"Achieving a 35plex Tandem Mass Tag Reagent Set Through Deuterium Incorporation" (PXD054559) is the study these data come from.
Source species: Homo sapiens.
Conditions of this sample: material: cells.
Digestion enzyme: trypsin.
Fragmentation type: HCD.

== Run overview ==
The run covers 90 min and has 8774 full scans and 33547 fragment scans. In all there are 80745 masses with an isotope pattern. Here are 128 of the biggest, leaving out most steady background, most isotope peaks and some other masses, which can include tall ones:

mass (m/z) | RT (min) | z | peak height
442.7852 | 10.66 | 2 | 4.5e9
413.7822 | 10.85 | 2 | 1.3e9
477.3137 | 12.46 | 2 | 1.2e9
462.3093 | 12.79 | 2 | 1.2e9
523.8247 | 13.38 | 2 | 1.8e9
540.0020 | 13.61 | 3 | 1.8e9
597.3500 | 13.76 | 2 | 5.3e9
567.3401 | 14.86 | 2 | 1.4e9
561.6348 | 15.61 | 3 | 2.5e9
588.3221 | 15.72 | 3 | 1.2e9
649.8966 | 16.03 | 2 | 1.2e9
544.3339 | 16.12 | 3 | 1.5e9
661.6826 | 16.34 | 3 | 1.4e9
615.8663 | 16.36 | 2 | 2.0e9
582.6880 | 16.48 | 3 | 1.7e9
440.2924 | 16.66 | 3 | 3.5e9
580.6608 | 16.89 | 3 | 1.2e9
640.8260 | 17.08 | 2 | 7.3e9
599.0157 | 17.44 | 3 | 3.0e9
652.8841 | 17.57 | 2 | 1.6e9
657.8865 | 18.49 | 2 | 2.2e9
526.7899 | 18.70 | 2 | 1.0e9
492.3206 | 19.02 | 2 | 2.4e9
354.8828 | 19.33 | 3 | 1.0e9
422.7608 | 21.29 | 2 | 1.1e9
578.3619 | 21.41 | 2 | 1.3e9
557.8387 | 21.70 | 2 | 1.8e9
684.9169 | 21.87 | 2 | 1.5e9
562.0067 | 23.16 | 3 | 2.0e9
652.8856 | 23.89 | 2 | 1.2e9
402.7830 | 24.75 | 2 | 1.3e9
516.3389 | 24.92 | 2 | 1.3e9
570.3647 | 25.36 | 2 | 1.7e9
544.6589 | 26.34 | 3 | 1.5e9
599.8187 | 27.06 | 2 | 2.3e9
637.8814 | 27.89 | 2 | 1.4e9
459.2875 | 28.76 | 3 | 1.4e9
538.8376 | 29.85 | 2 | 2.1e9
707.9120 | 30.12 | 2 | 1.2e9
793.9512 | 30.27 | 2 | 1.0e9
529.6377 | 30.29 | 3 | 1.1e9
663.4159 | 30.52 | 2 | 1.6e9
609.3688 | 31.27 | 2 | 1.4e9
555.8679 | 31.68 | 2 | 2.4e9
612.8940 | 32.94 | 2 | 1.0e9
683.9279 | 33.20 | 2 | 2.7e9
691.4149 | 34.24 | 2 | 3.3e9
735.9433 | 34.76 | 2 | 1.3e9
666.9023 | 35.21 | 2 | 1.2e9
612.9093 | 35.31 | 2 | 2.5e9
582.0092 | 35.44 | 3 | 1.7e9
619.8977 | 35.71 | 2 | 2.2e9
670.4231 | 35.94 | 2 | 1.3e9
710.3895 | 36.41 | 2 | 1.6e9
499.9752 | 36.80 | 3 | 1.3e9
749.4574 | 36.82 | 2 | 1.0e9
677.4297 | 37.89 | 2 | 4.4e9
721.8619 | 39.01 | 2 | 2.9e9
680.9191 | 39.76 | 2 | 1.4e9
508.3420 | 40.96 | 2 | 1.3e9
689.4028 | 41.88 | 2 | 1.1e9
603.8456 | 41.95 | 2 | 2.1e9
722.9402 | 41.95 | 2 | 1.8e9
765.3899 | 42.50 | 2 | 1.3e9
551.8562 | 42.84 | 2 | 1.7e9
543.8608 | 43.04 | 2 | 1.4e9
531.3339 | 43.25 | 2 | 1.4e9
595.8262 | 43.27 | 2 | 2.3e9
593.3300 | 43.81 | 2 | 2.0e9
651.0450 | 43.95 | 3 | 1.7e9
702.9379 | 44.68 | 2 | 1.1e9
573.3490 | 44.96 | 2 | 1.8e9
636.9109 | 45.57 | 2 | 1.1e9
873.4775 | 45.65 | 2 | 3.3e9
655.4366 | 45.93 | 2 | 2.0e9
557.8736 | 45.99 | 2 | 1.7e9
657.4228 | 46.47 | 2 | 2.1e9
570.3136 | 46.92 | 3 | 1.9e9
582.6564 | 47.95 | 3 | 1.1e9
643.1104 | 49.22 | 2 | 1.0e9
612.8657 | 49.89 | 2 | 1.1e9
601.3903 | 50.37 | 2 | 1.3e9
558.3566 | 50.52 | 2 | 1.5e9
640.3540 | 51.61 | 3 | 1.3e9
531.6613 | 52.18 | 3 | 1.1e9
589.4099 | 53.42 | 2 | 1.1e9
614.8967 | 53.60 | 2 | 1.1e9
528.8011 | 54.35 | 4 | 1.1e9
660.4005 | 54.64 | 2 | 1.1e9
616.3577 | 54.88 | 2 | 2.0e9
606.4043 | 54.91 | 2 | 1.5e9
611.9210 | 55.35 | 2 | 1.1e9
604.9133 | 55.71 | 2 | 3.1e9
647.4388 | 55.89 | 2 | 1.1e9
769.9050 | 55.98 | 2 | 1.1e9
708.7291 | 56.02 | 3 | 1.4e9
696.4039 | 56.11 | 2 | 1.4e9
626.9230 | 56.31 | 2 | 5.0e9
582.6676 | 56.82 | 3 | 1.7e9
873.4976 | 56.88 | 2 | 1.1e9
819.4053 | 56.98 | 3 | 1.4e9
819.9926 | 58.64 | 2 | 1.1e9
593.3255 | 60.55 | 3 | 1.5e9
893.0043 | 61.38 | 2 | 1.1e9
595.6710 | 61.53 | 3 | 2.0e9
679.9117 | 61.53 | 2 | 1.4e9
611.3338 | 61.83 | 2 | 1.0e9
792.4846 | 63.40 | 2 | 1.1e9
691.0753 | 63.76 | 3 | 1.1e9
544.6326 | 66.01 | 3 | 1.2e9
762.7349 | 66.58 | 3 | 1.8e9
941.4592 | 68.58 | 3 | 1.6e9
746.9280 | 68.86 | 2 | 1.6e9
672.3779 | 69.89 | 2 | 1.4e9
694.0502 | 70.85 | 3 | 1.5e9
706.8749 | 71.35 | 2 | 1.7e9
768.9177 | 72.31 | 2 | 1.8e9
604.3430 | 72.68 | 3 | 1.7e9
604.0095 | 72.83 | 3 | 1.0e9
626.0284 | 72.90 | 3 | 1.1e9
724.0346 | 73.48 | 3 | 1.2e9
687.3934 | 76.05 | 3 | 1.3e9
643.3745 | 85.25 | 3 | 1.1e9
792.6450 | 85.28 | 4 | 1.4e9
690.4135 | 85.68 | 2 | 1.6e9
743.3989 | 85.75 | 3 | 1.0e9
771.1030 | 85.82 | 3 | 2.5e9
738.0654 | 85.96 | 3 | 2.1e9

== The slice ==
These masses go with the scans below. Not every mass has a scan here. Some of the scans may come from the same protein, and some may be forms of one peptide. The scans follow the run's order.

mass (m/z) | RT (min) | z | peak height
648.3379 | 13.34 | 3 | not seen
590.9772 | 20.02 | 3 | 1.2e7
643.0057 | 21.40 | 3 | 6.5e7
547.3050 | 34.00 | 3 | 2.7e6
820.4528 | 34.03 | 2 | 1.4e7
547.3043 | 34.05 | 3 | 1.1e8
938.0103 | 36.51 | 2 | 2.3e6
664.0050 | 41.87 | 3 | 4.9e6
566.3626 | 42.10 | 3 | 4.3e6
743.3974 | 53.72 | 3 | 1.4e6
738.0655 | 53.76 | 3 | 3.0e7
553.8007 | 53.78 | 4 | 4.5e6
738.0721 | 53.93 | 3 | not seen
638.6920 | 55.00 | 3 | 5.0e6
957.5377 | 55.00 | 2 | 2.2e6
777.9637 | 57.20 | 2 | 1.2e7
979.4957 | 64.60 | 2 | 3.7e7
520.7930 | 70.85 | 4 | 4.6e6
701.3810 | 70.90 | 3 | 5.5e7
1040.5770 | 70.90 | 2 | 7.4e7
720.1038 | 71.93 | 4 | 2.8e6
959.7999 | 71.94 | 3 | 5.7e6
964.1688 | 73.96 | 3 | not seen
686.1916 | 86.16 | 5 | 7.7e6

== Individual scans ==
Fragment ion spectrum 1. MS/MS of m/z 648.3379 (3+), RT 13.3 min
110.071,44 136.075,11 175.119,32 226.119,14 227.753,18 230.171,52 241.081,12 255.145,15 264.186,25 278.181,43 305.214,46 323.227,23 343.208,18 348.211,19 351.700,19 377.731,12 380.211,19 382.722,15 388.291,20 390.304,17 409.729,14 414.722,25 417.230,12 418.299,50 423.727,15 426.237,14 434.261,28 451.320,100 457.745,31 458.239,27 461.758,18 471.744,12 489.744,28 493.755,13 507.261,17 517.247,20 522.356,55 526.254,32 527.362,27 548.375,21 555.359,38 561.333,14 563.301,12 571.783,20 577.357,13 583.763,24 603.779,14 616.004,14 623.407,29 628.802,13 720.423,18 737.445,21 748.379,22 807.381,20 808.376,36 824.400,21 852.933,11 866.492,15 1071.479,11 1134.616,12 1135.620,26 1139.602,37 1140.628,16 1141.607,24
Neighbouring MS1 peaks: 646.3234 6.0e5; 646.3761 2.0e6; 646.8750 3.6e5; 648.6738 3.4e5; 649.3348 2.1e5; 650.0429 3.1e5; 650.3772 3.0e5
Peptide matches:
1. (+304.21)-IHM(+15.99)GSC(+57.02)AENTAK(+304.21) (0.99)
Source protein: Acetyl-CoA acetyltransferase, mitochondrial (ACAT1, P24752)
Peak annotations: 110.071 imm. H; 278.181 b2²⁺; 305.214 tag ion; 351.700 b3²⁺; 380.211 b4²⁺; 390.304 a1; 414.722 b5-H2O²⁺; 418.299 b1; 423.727 b5²⁺; 451.320 y1; 522.356 y2; 527.362 a2; 555.359 b2; 603.779 b8²⁺; 623.407 y3; 720.423 y4-NH3; 737.445 y4; 866.492 y5

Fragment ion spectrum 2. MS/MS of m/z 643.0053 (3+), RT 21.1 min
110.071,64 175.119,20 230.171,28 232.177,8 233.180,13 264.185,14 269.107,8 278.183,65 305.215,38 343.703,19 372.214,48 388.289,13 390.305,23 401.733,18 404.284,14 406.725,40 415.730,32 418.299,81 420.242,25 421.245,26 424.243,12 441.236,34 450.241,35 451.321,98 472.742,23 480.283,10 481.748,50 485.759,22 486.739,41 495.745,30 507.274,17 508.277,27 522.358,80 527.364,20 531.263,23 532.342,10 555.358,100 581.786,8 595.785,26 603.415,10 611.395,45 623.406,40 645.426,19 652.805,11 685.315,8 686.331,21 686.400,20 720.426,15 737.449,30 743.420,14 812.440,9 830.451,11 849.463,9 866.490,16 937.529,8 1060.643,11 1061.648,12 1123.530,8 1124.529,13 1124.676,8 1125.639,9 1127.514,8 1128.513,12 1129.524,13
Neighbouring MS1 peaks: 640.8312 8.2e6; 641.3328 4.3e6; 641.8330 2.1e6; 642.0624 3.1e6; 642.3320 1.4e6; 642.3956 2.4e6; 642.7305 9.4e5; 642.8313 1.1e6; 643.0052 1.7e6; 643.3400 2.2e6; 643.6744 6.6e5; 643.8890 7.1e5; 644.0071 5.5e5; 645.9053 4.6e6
Compared with scan 1, this peptide measures about 16.00 Da lighter. Shared peaks include that scan's b1, b2, b2²⁺, y1, y2, y3, y4 and y5. Shifted by that mass, divided by the ion's charge: that scan's b3²⁺ to 343.703, b4²⁺ to 372.214, b5²⁺ to 415.730, b8²⁺ to 595.785.
Peptide matches:
1. (+304.21)-IHMGSC(+57.02)AENTAK(+304.21) (0.99)
Source protein: Acetyl-CoA acetyltransferase, mitochondrial (ACAT1, P24752)
Peak annotations: 110.071 imm. H; 269.107 int HM; 278.183 b2²⁺; 305.215 tag ion; 343.703 b3²⁺; 372.214 b4²⁺; 390.305 a1; 406.725 b5-H2O²⁺; 415.730 b5²⁺; 418.299 b1; 451.321 y1; 486.739 b6-H2O²⁺; 495.745 b6²⁺; 522.358 y2; 527.364 a2; 531.263 b7²⁺; 555.358 b2; 595.785 b8²⁺; 623.406 y3; 652.805 b9²⁺; 686.400 b3; 720.426 y4-NH3; 737.449 y4; 743.420 b4; 812.440 b5-H2O; 830.451 b5; 849.463 y5-NH3; 866.490 y5; 937.529 y6

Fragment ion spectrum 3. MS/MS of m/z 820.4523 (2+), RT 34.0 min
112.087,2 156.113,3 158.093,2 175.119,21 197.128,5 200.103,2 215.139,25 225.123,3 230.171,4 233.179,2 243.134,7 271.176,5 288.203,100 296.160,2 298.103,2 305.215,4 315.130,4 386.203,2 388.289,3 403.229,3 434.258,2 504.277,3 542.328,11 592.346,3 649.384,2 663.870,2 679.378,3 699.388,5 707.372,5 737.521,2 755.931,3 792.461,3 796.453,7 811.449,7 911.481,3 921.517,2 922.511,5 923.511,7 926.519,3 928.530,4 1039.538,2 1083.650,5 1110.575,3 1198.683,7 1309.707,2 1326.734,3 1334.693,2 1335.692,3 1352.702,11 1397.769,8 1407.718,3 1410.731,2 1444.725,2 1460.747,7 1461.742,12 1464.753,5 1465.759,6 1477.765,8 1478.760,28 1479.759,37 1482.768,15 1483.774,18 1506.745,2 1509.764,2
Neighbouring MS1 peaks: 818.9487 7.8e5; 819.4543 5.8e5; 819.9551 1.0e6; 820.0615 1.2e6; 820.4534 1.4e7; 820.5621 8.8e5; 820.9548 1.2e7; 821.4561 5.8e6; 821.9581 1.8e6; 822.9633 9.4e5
Peptide matches:
1. EIAQDFK(+304.21)TDLR (0.99)
Source protein: Histone H3.3 (H3-3A, P84243) (or a close relative)
Peak annotations: 112.087 imm. R-NH3; 158.093 y1-NH3; 175.119 y1; 200.103 int AQ; 215.139 a2; 225.123 b2-H2O; 243.134 b2; 271.176 y2-NH3; 288.203 y2; 296.160 b3-H2O; 305.215 tag ion; 315.130 int AQD; 386.203 y3-NH3; 403.229 y3; 504.277 y4; 542.328 y6²⁺; 649.384 int K(+304.21)TD; 663.870 y8²⁺; 699.388 y9²⁺; 755.931 y10²⁺; 796.453 int DFK(+304.21)T; 811.449 precursor-H2O²⁺; 1083.650 y6; 1198.683 y7; 1309.707 y8-NH3; 1326.734 y8; 1334.693 b9-H2O; 1352.702 b9; 1397.769 y9

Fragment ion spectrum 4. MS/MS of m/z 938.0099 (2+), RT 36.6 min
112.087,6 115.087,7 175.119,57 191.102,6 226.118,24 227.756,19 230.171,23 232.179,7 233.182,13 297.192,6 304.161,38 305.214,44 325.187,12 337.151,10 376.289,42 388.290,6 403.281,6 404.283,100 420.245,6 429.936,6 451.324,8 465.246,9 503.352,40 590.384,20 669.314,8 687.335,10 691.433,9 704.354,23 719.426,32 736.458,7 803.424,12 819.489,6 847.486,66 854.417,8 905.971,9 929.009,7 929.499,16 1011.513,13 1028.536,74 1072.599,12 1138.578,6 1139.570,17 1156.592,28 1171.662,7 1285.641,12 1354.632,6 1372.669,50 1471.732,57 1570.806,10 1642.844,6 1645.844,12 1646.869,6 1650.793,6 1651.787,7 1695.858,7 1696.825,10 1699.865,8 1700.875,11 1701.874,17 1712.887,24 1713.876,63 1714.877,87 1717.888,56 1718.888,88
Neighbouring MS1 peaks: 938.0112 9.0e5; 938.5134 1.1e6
Peptide matches:
1. (+304.21)-VVSEQPQVGTLEER (0.99)
Source protein: Centriole and centriolar satellite protein OFD1 (OFD1, O75665)
Peak annotations: 112.087 imm. R-NH3; 175.119 y1; 226.118 int QP; 304.161 y2; 305.214 tag ion; 325.187 int PQV; 376.289 a1; 404.283 b1; 503.352 b2; 590.384 b3; 687.335 y6-NH3; 691.433 a4; 704.354 y6; 719.426 b4; 803.424 y7; 819.489 a5; 847.486 b5; 929.009 precursor-H2O²⁺; 929.499 precursor-NH3²⁺; 1011.513 y9-NH3; 1028.536 y9; 1072.599 b7; 1138.578 y10-H2O; 1139.570 y10-NH3; 1156.592 y10; 1171.662 b8; 1285.641 y11; 1372.669 y12; 1471.732 y13

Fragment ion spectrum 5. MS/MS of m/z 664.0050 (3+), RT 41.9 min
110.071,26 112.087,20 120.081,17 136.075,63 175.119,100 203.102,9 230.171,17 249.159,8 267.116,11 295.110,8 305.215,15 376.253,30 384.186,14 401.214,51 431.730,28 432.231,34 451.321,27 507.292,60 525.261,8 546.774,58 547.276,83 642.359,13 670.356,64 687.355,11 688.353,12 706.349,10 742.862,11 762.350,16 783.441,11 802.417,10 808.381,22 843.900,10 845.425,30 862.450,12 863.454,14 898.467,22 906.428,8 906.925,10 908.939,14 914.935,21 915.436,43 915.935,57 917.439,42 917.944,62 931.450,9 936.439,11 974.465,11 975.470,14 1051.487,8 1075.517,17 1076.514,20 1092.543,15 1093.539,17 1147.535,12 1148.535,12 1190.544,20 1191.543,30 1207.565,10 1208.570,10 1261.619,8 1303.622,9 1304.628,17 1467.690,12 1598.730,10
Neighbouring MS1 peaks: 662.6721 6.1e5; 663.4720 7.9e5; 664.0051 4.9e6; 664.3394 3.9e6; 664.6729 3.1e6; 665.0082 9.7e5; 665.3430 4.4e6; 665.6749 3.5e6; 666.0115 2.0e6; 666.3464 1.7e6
Peptide matches:
1. (+304.21)-AMYIDTEGTFRPER (0.99)
Source protein: DNA repair protein RAD51 homolog 1 (RAD51, Q06609)
Peak annotations: 112.087 imm. R-NH3; 120.081 imm. F; 136.075 imm. Y; 175.119 y1; 267.116 int MY-CO; 295.110 int MY; 305.215 tag ion; 376.253 b1; 384.186 y3-NH3; 401.214 y3; 431.730 y7²⁺; 507.292 b2; 546.774 y9²⁺; 642.359 a3; 670.356 b3; 687.355 y5-NH3; 783.441 b4; 845.425 y7-NH3; 862.450 y7; 898.467 b5; 974.465 y8-NH3; 975.470 y8-NH3+i; 1075.517 y9-NH3; 1076.514 y9-NH3+i; 1092.543 y9; 1093.539 y9+i; 1190.544 y10-NH3; 1191.543 y10-NH3+i; 1207.565 y10; 1208.570 y10+i; 1303.622 y11-NH3

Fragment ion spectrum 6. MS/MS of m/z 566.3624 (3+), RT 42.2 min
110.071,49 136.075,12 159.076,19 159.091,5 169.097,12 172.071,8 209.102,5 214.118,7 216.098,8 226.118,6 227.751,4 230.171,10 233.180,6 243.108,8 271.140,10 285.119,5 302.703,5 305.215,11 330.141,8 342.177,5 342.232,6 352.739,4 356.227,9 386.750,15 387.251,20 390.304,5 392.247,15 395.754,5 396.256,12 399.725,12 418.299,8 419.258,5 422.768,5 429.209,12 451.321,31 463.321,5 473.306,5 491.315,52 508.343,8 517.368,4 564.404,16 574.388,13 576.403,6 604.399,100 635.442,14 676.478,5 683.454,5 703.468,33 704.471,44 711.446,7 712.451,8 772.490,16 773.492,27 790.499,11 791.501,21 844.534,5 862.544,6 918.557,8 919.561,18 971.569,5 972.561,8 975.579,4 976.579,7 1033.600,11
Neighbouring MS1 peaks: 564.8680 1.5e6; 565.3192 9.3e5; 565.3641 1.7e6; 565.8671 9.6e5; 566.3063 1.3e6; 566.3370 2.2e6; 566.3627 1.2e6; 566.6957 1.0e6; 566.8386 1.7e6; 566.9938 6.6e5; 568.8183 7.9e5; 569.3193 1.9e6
Peptide matches:
1. (+304.21)-IVGHLTHALK(+304.21) (0.99)
Source protein: Acetyl-CoA acetyltransferase, mitochondrial (ACAT1, P24752)
Peak annotations: 110.071 imm. H; 305.215 tag ion; 356.227 b4²⁺; 386.750 y4²⁺; 390.304 a1; 418.299 b1; 451.321 y1; 517.368 b2; 564.404 y2; 574.388 b3; 635.442 y3; 683.454 a4; 711.446 b4

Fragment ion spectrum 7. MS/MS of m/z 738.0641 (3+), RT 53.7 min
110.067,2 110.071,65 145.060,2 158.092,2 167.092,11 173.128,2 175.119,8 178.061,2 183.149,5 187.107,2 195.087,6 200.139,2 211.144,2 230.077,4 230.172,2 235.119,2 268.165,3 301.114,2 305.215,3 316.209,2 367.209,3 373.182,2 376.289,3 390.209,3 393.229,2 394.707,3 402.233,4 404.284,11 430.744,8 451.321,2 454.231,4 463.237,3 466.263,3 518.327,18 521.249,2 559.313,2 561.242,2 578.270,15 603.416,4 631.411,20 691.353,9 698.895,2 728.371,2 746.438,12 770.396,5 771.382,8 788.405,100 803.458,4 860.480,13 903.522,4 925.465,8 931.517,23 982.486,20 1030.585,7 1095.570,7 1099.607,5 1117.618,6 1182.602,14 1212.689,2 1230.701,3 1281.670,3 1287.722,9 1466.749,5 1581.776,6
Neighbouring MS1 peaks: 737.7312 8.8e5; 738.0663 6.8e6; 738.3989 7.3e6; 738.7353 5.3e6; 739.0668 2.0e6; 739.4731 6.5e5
Peptide matches:
1. (+304.21)-VNIN(+0.98)GGAVSLGHPIGMSGAR (0.99)
Source protein: Acetyl-CoA acetyltransferase, mitochondrial (ACAT1, P24752)
Peak annotations: 110.071 imm. H; 145.060 int SG; 158.092 y1-NH3; 167.092 int GH-CO; 175.119 y1; 183.149 int PI-CO; 187.107 int VS; 195.087 int GH; 211.144 int PI; 230.077 int N(+0.98)GG; 235.119 int HP; 268.165 int PIG; 301.114 int N(+0.98)GGA; 305.215 tag ion; 373.182 y4-NH3; 376.289 a1; 390.209 y4; 394.707 y8²⁺; 404.284 b1; 454.231 y9-H2O²⁺; 463.237 y9²⁺; 518.327 b2; 521.249 y5; 561.242 y6-NH3; 578.270 y6; 603.416 a3; 631.411 b3; 691.353 y7; 746.438 b4; 770.396 y8-H2O; 771.382 y8-NH3; 788.405 y8; 803.458 b5; 860.480 b6; 903.522 a7; 925.465 y9; 931.517 b7; 982.486 y10; 1030.585 b8; 1095.570 y11; 1099.607 b9-H2O; 1117.618 b9; 1182.602 y12; 1212.689 b10-H2O; 1230.701 b10; 1281.670 y13; 1287.722 b11; 1466.749 y16; 1581.776 y17

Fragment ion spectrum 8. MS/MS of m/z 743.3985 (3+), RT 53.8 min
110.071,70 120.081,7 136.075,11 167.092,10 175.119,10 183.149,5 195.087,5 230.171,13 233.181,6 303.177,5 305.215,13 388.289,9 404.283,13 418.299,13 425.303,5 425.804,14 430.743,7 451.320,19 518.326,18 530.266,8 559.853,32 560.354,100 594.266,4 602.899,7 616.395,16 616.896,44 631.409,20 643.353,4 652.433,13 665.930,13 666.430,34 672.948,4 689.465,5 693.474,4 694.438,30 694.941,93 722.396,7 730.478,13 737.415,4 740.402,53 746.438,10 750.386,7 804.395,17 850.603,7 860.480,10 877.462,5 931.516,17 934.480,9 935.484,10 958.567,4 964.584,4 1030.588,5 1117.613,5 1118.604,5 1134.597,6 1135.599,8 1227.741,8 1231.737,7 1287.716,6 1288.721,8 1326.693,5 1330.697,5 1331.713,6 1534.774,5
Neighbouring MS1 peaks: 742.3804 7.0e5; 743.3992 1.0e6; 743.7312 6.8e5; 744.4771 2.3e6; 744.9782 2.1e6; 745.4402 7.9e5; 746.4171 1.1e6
Relative to scan 7, the neutral mass is about 16.00 Da heavier. Recurring here: scan 7's b3, b4, b6, b7, b8, b9, b11 and y1. Moved by the same mass: scan 7's y6 to 594.266, y8 to 804.395.
Peptide matches:
1. (+304.21)-VNIN(+0.98)GGAVSLGHPIGM(+15.99)SGAR (0.99)
Source protein: Acetyl-CoA acetyltransferase, mitochondrial (ACAT1, P24752)
Peak annotations: 110.071 imm. H; 175.119 y1; 303.177 y3; 305.215 tag ion; 404.283 b1; 518.326 b2; 530.266 y6-CH4SO; 594.266 y6; 631.409 b3; 643.353 y7-CH4SO; 740.402 y8-CH4SO; 746.438 b4; 804.395 y8; 860.480 b6; 877.462 y9-CH4SO; 931.516 b7; 934.480 y10-CH4SO; 935.484 y10-CH4SO+i; 1030.588 b8; 1117.613 b9; 1134.597 y12-CH4SO; 1135.599 y12-CH4SO+i; 1287.716 b11; 1288.721 b11+i

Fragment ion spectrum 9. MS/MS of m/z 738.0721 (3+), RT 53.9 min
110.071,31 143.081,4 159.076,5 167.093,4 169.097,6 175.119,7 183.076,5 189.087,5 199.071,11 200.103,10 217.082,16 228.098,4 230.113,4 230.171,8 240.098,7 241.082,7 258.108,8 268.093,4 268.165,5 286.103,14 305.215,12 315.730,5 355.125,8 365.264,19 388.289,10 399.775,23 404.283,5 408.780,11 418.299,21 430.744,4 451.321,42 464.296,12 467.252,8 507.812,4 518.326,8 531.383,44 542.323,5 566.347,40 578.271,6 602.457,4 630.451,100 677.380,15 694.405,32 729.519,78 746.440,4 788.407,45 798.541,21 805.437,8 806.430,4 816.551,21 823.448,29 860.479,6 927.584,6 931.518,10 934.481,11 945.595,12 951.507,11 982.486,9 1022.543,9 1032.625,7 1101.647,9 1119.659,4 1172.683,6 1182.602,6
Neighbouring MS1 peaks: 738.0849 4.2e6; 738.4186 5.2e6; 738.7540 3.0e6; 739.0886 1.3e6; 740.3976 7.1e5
The same precursor as scan 7 and at about the same time. The peaks in common include scan 7's b4, b6, b7, y1, y6, y8, y10 and y12.
Peptide matches:
1. (+304.21)-VNIN(+0.98)GGAVSLGHPIGMSGAR (0.75)
2. other (0.25)
Source protein: Acetyl-CoA acetyltransferase, mitochondrial (ACAT1, P24752), if the peptide is right
Peak annotations: 110.071 imm. H; 175.119 y1; 305.215 tag ion; 404.283 b1; 518.326 b2; 578.271 y6; 746.440 b4; 788.407 y8; 860.479 b6; 931.518 b7; 982.486 y10; 1182.602 y12

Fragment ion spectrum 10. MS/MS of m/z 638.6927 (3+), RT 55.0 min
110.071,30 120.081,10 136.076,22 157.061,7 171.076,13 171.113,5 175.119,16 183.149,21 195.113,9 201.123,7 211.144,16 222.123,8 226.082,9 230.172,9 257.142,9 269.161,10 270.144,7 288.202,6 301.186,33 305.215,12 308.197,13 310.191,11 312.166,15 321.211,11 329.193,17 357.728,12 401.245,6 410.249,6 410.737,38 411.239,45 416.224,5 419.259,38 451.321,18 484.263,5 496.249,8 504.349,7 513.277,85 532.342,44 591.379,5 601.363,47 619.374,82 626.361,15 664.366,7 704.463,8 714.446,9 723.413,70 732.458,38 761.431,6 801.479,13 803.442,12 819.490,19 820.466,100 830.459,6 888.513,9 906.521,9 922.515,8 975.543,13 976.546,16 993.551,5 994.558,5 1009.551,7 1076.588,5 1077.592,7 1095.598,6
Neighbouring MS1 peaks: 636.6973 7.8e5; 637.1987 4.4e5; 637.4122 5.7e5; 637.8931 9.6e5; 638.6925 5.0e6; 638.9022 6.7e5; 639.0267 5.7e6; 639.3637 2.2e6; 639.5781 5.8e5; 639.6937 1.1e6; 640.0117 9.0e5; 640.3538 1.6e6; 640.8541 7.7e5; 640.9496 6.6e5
Peptide matches:
1. (+304.21)-NLSLSSSTPPLPSPGR (0.99)
Source protein: WAS/WASL-interacting protein family member 1 (WIPF1, O43516)
Peak annotations: 175.119 y1; 183.149 int PL-CO; 195.113 int PP; 201.123 int LS; 211.144 int PL; 257.142 y5²⁺; 305.215 tag ion; 308.197 int PPL; 312.166 y3-NH3; 329.193 y3; 410.737 y8²⁺; 416.224 y4; 419.259 b1; 496.249 y5-NH3; 504.349 a2; 513.277 y5; 532.342 b2; 591.379 a3; 601.363 b3-H2O; 619.374 b3; 626.361 y6; 704.463 a4; 714.446 b4-H2O; 723.413 y7; 732.458 b4; 801.479 b5-H2O; 803.442 y8-NH3; 819.490 b5; 820.466 y8; 888.513 b6-H2O; 906.521 b6; 975.543 b7-H2O; 976.546 b7-H2O+i; 993.551 b7; 994.558 b7+i; 1076.588 b8-H2O

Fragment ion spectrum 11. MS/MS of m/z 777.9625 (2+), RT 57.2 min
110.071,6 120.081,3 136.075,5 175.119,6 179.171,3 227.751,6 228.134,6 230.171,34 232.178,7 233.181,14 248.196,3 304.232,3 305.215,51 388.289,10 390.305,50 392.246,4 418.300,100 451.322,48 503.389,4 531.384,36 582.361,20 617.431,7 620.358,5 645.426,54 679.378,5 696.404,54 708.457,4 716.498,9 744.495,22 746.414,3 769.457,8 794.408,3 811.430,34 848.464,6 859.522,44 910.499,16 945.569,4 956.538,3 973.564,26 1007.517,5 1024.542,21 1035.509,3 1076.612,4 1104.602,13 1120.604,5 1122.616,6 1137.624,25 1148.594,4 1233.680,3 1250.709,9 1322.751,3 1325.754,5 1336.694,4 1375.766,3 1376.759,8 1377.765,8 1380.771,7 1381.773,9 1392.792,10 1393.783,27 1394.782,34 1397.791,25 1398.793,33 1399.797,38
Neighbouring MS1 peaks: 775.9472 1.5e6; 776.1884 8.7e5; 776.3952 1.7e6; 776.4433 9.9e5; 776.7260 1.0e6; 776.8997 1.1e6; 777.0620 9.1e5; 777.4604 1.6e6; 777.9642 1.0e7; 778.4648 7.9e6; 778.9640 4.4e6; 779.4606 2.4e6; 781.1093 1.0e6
Peptide matches:
1. (+304.21)-ILNVDNMK(+304.21) (0.99)
Source protein: TBC1 domain family member 15 (TBC1D15, Q8TC07)
Peak annotations: 228.134 int LN; 305.215 tag ion; 390.305 a1; 418.300 b1; 451.322 y1; 503.389 a2; 531.384 b2; 582.361 y2; 617.431 a3; 645.426 b3; 679.378 y3-NH3; 696.404 y3; 716.498 a4; 744.495 b4; 769.457 precursor-NH3²⁺; 794.408 y4-NH3; 811.430 y4; 859.522 b5; 910.499 y5; 945.569 a6; 956.538 b6-NH3; 973.564 b6; 1007.517 y6-NH3; 1024.542 y6; 1076.612 a7; 1104.602 b7; 1120.604 y7-NH3; 1137.624 y7

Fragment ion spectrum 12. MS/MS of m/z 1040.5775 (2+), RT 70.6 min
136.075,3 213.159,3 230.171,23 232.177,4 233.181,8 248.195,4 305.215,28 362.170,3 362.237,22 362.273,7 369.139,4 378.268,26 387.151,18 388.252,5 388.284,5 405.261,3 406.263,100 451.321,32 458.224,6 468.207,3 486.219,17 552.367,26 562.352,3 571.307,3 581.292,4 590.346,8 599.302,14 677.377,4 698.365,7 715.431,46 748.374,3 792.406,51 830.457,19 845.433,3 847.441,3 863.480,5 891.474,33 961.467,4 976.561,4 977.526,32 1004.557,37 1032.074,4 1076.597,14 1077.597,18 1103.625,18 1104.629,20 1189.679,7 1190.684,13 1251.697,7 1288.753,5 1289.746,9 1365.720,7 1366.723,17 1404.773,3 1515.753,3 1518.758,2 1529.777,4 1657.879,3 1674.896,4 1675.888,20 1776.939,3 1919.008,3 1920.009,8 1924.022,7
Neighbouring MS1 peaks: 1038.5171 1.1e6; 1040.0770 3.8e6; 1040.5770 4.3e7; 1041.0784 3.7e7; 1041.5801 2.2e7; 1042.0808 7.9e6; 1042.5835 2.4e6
Peptide matches:
1. (+304.21)-TPSSDVLVFDYTK(+304.21) (0.99)
Source protein: Histone-binding protein RBBP4 (RBBP4, Q09028) (or a close relative)
Peak annotations: 136.075 imm. Y; 213.159 int VL; 305.215 tag ion; 362.170 int VFD; 378.268 a1; 387.151 int PSSD; 406.263 b1; 451.321 y1; 486.219 int PSSDV; 552.367 y2; 562.352 a3; 590.346 b3; 599.302 int PSSDVL; 677.377 b4; 715.431 y3; 792.406 b5; 830.457 y4; 863.480 a6; 891.474 b6; 976.561 a7; 977.526 y5; 1004.557 b7; 1076.597 y6; 1077.597 y6+i; 1103.625 b8; 1104.629 b8+i; 1189.679 y7; 1288.753 y8; 1365.720 b10; 1674.896 y12

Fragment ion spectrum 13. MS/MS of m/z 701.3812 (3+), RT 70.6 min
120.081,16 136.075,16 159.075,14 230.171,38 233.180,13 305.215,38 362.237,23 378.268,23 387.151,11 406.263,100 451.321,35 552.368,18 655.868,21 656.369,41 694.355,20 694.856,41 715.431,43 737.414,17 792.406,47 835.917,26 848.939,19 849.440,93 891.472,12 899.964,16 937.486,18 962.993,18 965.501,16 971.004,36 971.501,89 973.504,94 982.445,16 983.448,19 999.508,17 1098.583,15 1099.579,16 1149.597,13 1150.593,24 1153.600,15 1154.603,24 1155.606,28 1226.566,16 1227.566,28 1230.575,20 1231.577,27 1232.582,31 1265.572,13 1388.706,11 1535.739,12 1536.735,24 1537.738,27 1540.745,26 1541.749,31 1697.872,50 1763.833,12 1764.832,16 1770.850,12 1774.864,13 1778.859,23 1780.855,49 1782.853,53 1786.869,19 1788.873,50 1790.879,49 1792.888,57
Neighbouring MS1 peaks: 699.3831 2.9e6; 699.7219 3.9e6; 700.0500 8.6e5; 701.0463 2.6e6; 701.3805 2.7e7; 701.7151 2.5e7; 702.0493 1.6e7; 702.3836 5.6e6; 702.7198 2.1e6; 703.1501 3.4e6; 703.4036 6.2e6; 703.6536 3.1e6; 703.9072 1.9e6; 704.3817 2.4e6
Against scan 12, the neutral mass is about 21.98 Da heavier. Shared peaks include that scan's b1, b5, b6, y1, y2 and y3. Moved by the same mass: that scan's y5 to 999.508, y6 to 1098.583.
Peptide matches:
1. (+304.21)-TPSSDVLVFDYTK(+304.21), carrying a sodium ion in place of a proton (+21.982 Da) at an undetermined site (0.90)
Source protein: Histone-binding protein RBBP4 (RBBP4, Q09028) (or a close relative)
Peak annotations: 120.081 imm. F; 136.075 imm. Y; 305.215 tag ion; 378.268 a1; 387.151 int PSSD; 406.263 b1; 451.321 y1; 552.368 y2; 655.868 y8²⁺; 715.431 y3; 792.406 b5; 848.939 y12²⁺; 891.472 b6; 999.508 y5; 1098.583 y6; 1099.579 y6+i

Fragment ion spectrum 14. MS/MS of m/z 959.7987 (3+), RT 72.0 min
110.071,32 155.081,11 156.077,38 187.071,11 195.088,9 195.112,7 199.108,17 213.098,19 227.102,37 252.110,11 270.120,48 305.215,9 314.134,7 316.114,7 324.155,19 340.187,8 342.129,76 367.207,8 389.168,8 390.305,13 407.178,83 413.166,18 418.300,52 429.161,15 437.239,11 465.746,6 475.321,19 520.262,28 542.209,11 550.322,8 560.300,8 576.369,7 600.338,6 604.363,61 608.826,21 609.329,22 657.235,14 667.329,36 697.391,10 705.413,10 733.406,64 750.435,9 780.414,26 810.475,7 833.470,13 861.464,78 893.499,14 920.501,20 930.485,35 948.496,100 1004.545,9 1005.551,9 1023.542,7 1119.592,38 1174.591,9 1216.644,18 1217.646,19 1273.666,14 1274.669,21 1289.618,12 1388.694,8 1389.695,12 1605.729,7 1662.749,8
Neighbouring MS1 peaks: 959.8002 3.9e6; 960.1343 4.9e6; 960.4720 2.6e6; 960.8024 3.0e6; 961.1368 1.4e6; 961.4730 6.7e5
Peptide matches:
1. (+304.21)-IGEEQSPEDAEDGPPELLFIHGGH (0.99)
Source protein: Histone-binding protein RBBP4 (RBBP4, Q09028)
Peak annotations: 110.071 imm. H; 155.081 int GP; 156.077 y1; 187.071 int GE; 195.088 y2-H2O; 195.112 int PP; 199.108 int PE-CO; 213.098 y2; 227.102 int PE; 252.110 y3-H2O; 270.120 y3; 305.215 tag ion; 314.134 int SPE; 316.114 int GEE; 324.155 int PPE; 340.187 int PEL; 342.129 int PED; 389.168 y4-H2O; 390.305 a1; 407.178 y4; 413.166 int PEDA; 418.300 b1; 429.161 int SPED; 437.239 int PPEL; 475.321 b2; 520.262 y5; 542.209 int PEDAE; 550.322 int PPELL; 560.300 y10²⁺; 576.369 a3; 600.338 int PELLF; 604.363 b3; 608.826 y11²⁺; 609.329 y11²⁺+i; 657.235 int PEDAED; 667.329 y6; 697.391 int PPELLF; 705.413 a4; 733.406 b4; 780.414 y7; 833.470 a5; 861.464 b5; 893.499 y8; 920.501 a6; 930.485 b6-H2O; 948.496 b6; 1119.592 y10; 1174.591 b8; 1216.644 y11; 1217.646 y11+i; 1273.666 y12; 1274.669 y12+i; 1289.618 b9; 1388.694 y13; 1389.695 y13+i

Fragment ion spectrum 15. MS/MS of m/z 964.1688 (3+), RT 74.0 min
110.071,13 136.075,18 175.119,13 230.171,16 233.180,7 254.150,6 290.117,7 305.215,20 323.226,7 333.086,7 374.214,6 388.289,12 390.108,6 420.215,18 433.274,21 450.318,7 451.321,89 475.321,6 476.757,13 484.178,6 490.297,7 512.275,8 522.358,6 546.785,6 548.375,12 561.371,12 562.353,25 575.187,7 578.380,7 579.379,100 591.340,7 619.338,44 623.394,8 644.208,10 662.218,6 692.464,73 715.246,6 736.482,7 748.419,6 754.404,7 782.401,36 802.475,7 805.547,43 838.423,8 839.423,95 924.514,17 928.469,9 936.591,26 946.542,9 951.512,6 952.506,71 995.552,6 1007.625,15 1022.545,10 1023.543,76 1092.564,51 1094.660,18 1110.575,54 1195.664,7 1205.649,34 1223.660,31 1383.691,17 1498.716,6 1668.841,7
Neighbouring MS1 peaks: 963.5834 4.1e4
Peptide matches:
1. (+304.21)-QGEYGLASIC(+57.02)NGGGGASAMLIQK(+304.21) (0.90)
Source protein: Acetyl-CoA acetyltransferase, mitochondrial (ACAT1, P24752)
Peak annotations: 136.075 imm. Y; 290.117 int SAM; 305.215 tag ion; 433.274 b1; 451.321 y1; 490.297 b2; 561.371 y2-H2O; 562.353 y2-NH3; 579.379 y2; 591.340 a3; 619.338 b3; 692.464 y3; 754.404 a4; 782.401 b4; 805.547 y4; 839.423 b5; 924.514 a6; 936.591 y5; 952.506 b6; 995.552 a7; 1007.625 y6; 1023.543 b7; 1092.564 b8-H2O; 1094.660 y7; 1110.575 b8; 1195.664 a9; 1205.649 b9-H2O; 1223.660 b9; 1383.691 b10

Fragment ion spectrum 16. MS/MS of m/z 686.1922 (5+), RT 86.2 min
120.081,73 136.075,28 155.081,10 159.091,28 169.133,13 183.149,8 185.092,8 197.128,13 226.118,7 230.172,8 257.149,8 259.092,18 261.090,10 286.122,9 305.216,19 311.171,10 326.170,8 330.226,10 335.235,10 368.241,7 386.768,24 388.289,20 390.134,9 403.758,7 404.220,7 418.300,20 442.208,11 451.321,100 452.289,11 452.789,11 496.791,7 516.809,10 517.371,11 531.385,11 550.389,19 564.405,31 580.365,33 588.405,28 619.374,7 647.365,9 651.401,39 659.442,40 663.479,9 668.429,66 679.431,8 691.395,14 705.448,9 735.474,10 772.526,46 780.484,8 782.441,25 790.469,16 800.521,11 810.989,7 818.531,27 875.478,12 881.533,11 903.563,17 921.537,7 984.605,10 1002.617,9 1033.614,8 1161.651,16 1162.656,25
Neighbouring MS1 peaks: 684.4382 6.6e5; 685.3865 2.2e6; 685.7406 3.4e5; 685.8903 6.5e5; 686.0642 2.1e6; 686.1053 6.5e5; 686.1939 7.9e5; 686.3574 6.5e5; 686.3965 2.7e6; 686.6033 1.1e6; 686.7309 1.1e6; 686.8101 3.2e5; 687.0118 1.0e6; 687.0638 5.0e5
Peptide matches:
1. (+304.21)-IVAFADAAVEPIDFPIAPVYAASMVLK(+304.21) (0.90)
Source protein: Acetyl-CoA acetyltransferase, mitochondrial (ACAT1, P24752)
Peak annotations: 120.081 imm. F; 136.075 imm. Y; 305.216 tag ion; 326.170 int VEP; 418.300 b1; 451.321 y1; 517.371 b2; 564.405 y2; 588.405 b3; 663.479 y3; 735.474 b4; 921.537 b6

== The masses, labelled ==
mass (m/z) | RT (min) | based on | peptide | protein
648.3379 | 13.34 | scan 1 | (+304.21)-IHM(+15.99)GSC(+57.02)AENTAK(+304.21) | ACAT1
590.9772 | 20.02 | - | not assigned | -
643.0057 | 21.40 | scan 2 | (+304.21)-IHMGSC(+57.02)AENTAK(+304.21) | ACAT1
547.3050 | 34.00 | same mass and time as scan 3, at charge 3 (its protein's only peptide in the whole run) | EIAQDFK(+304.21)TDLR | H3-3A (or a close relative) (rests on one peptide)
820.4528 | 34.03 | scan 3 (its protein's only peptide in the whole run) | EIAQDFK(+304.21)TDLR | H3-3A (or a close relative) (rests on one peptide)
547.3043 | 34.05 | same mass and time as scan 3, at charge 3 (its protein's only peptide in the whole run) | EIAQDFK(+304.21)TDLR | H3-3A (or a close relative) (rests on one peptide)
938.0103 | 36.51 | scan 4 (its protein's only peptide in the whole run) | (+304.21)-VVSEQPQVGTLEER | OFD1 (rests on one peptide)
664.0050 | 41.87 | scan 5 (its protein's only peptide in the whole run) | (+304.21)-AMYIDTEGTFRPER | RAD51 (rests on one peptide)
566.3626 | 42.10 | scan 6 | (+304.21)-IVGHLTHALK(+304.21) | ACAT1
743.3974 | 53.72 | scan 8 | (+304.21)-VNIN(+0.98)GGAVSLGHPIGM(+15.99)SGAR | ACAT1
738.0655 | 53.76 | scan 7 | (+304.21)-VNIN(+0.98)GGAVSLGHPIGMSGAR | ACAT1
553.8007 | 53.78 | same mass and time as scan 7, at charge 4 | (+304.21)-VNIN(+0.98)GGAVSLGHPIGMSGAR | ACAT1
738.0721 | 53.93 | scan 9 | (+304.21)-VNIN(+0.98)GGAVSLGHPIGMSGAR (uncertain) | ACAT1, if the peptide is right
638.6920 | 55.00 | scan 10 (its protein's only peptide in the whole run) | (+304.21)-NLSLSSSTPPLPSPGR | WIPF1 (rests on one peptide)
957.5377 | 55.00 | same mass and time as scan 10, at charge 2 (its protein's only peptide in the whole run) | (+304.21)-NLSLSSSTPPLPSPGR | WIPF1 (rests on one peptide)
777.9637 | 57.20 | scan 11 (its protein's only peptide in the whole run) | (+304.21)-ILNVDNMK(+304.21) | TBC1D15 (rests on one peptide)
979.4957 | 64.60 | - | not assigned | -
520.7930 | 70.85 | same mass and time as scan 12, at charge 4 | (+304.21)-TPSSDVLVFDYTK(+304.21) | RBBP4 (or a close relative)
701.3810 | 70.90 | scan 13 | (+304.21)-TPSSDVLVFDYTK(+304.21) with a sodium ion in place of a proton (+21.982 Da) (unlocalised) | RBBP4 (or a close relative)
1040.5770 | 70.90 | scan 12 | (+304.21)-TPSSDVLVFDYTK(+304.21) | RBBP4 (or a close relative)
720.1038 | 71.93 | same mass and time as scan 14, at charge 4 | (+304.21)-IGEEQSPEDAEDGPPELLFIHGGH | RBBP4
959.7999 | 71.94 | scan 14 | (+304.21)-IGEEQSPEDAEDGPPELLFIHGGH | RBBP4
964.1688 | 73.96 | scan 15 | (+304.21)-QGEYGLASIC(+57.02)NGGGGASAMLIQK(+304.21) | ACAT1
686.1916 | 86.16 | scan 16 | (+304.21)-IVAFADAAVEPIDFPIAPVYAASMVLK(+304.21) | ACAT1

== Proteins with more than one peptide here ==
- Scans 1, 2, 6, 7, 8, 15 and 16: 5 peptides of Acetyl-CoA acetyltransferase, mitochondrial (ACAT1, P24752). These scans cover residues 191-202, 312-338 and 374-426 of its 427 residues. Scan 9 may belong here too.
- Scans 12, 13 and 14: 2 peptides of Histone-binding protein RBBP4 (RBBP4, Q09028). These scans cover residues 144-156 and 350-373 of its 425 residues. 1 of the peptides could also come from a close relative.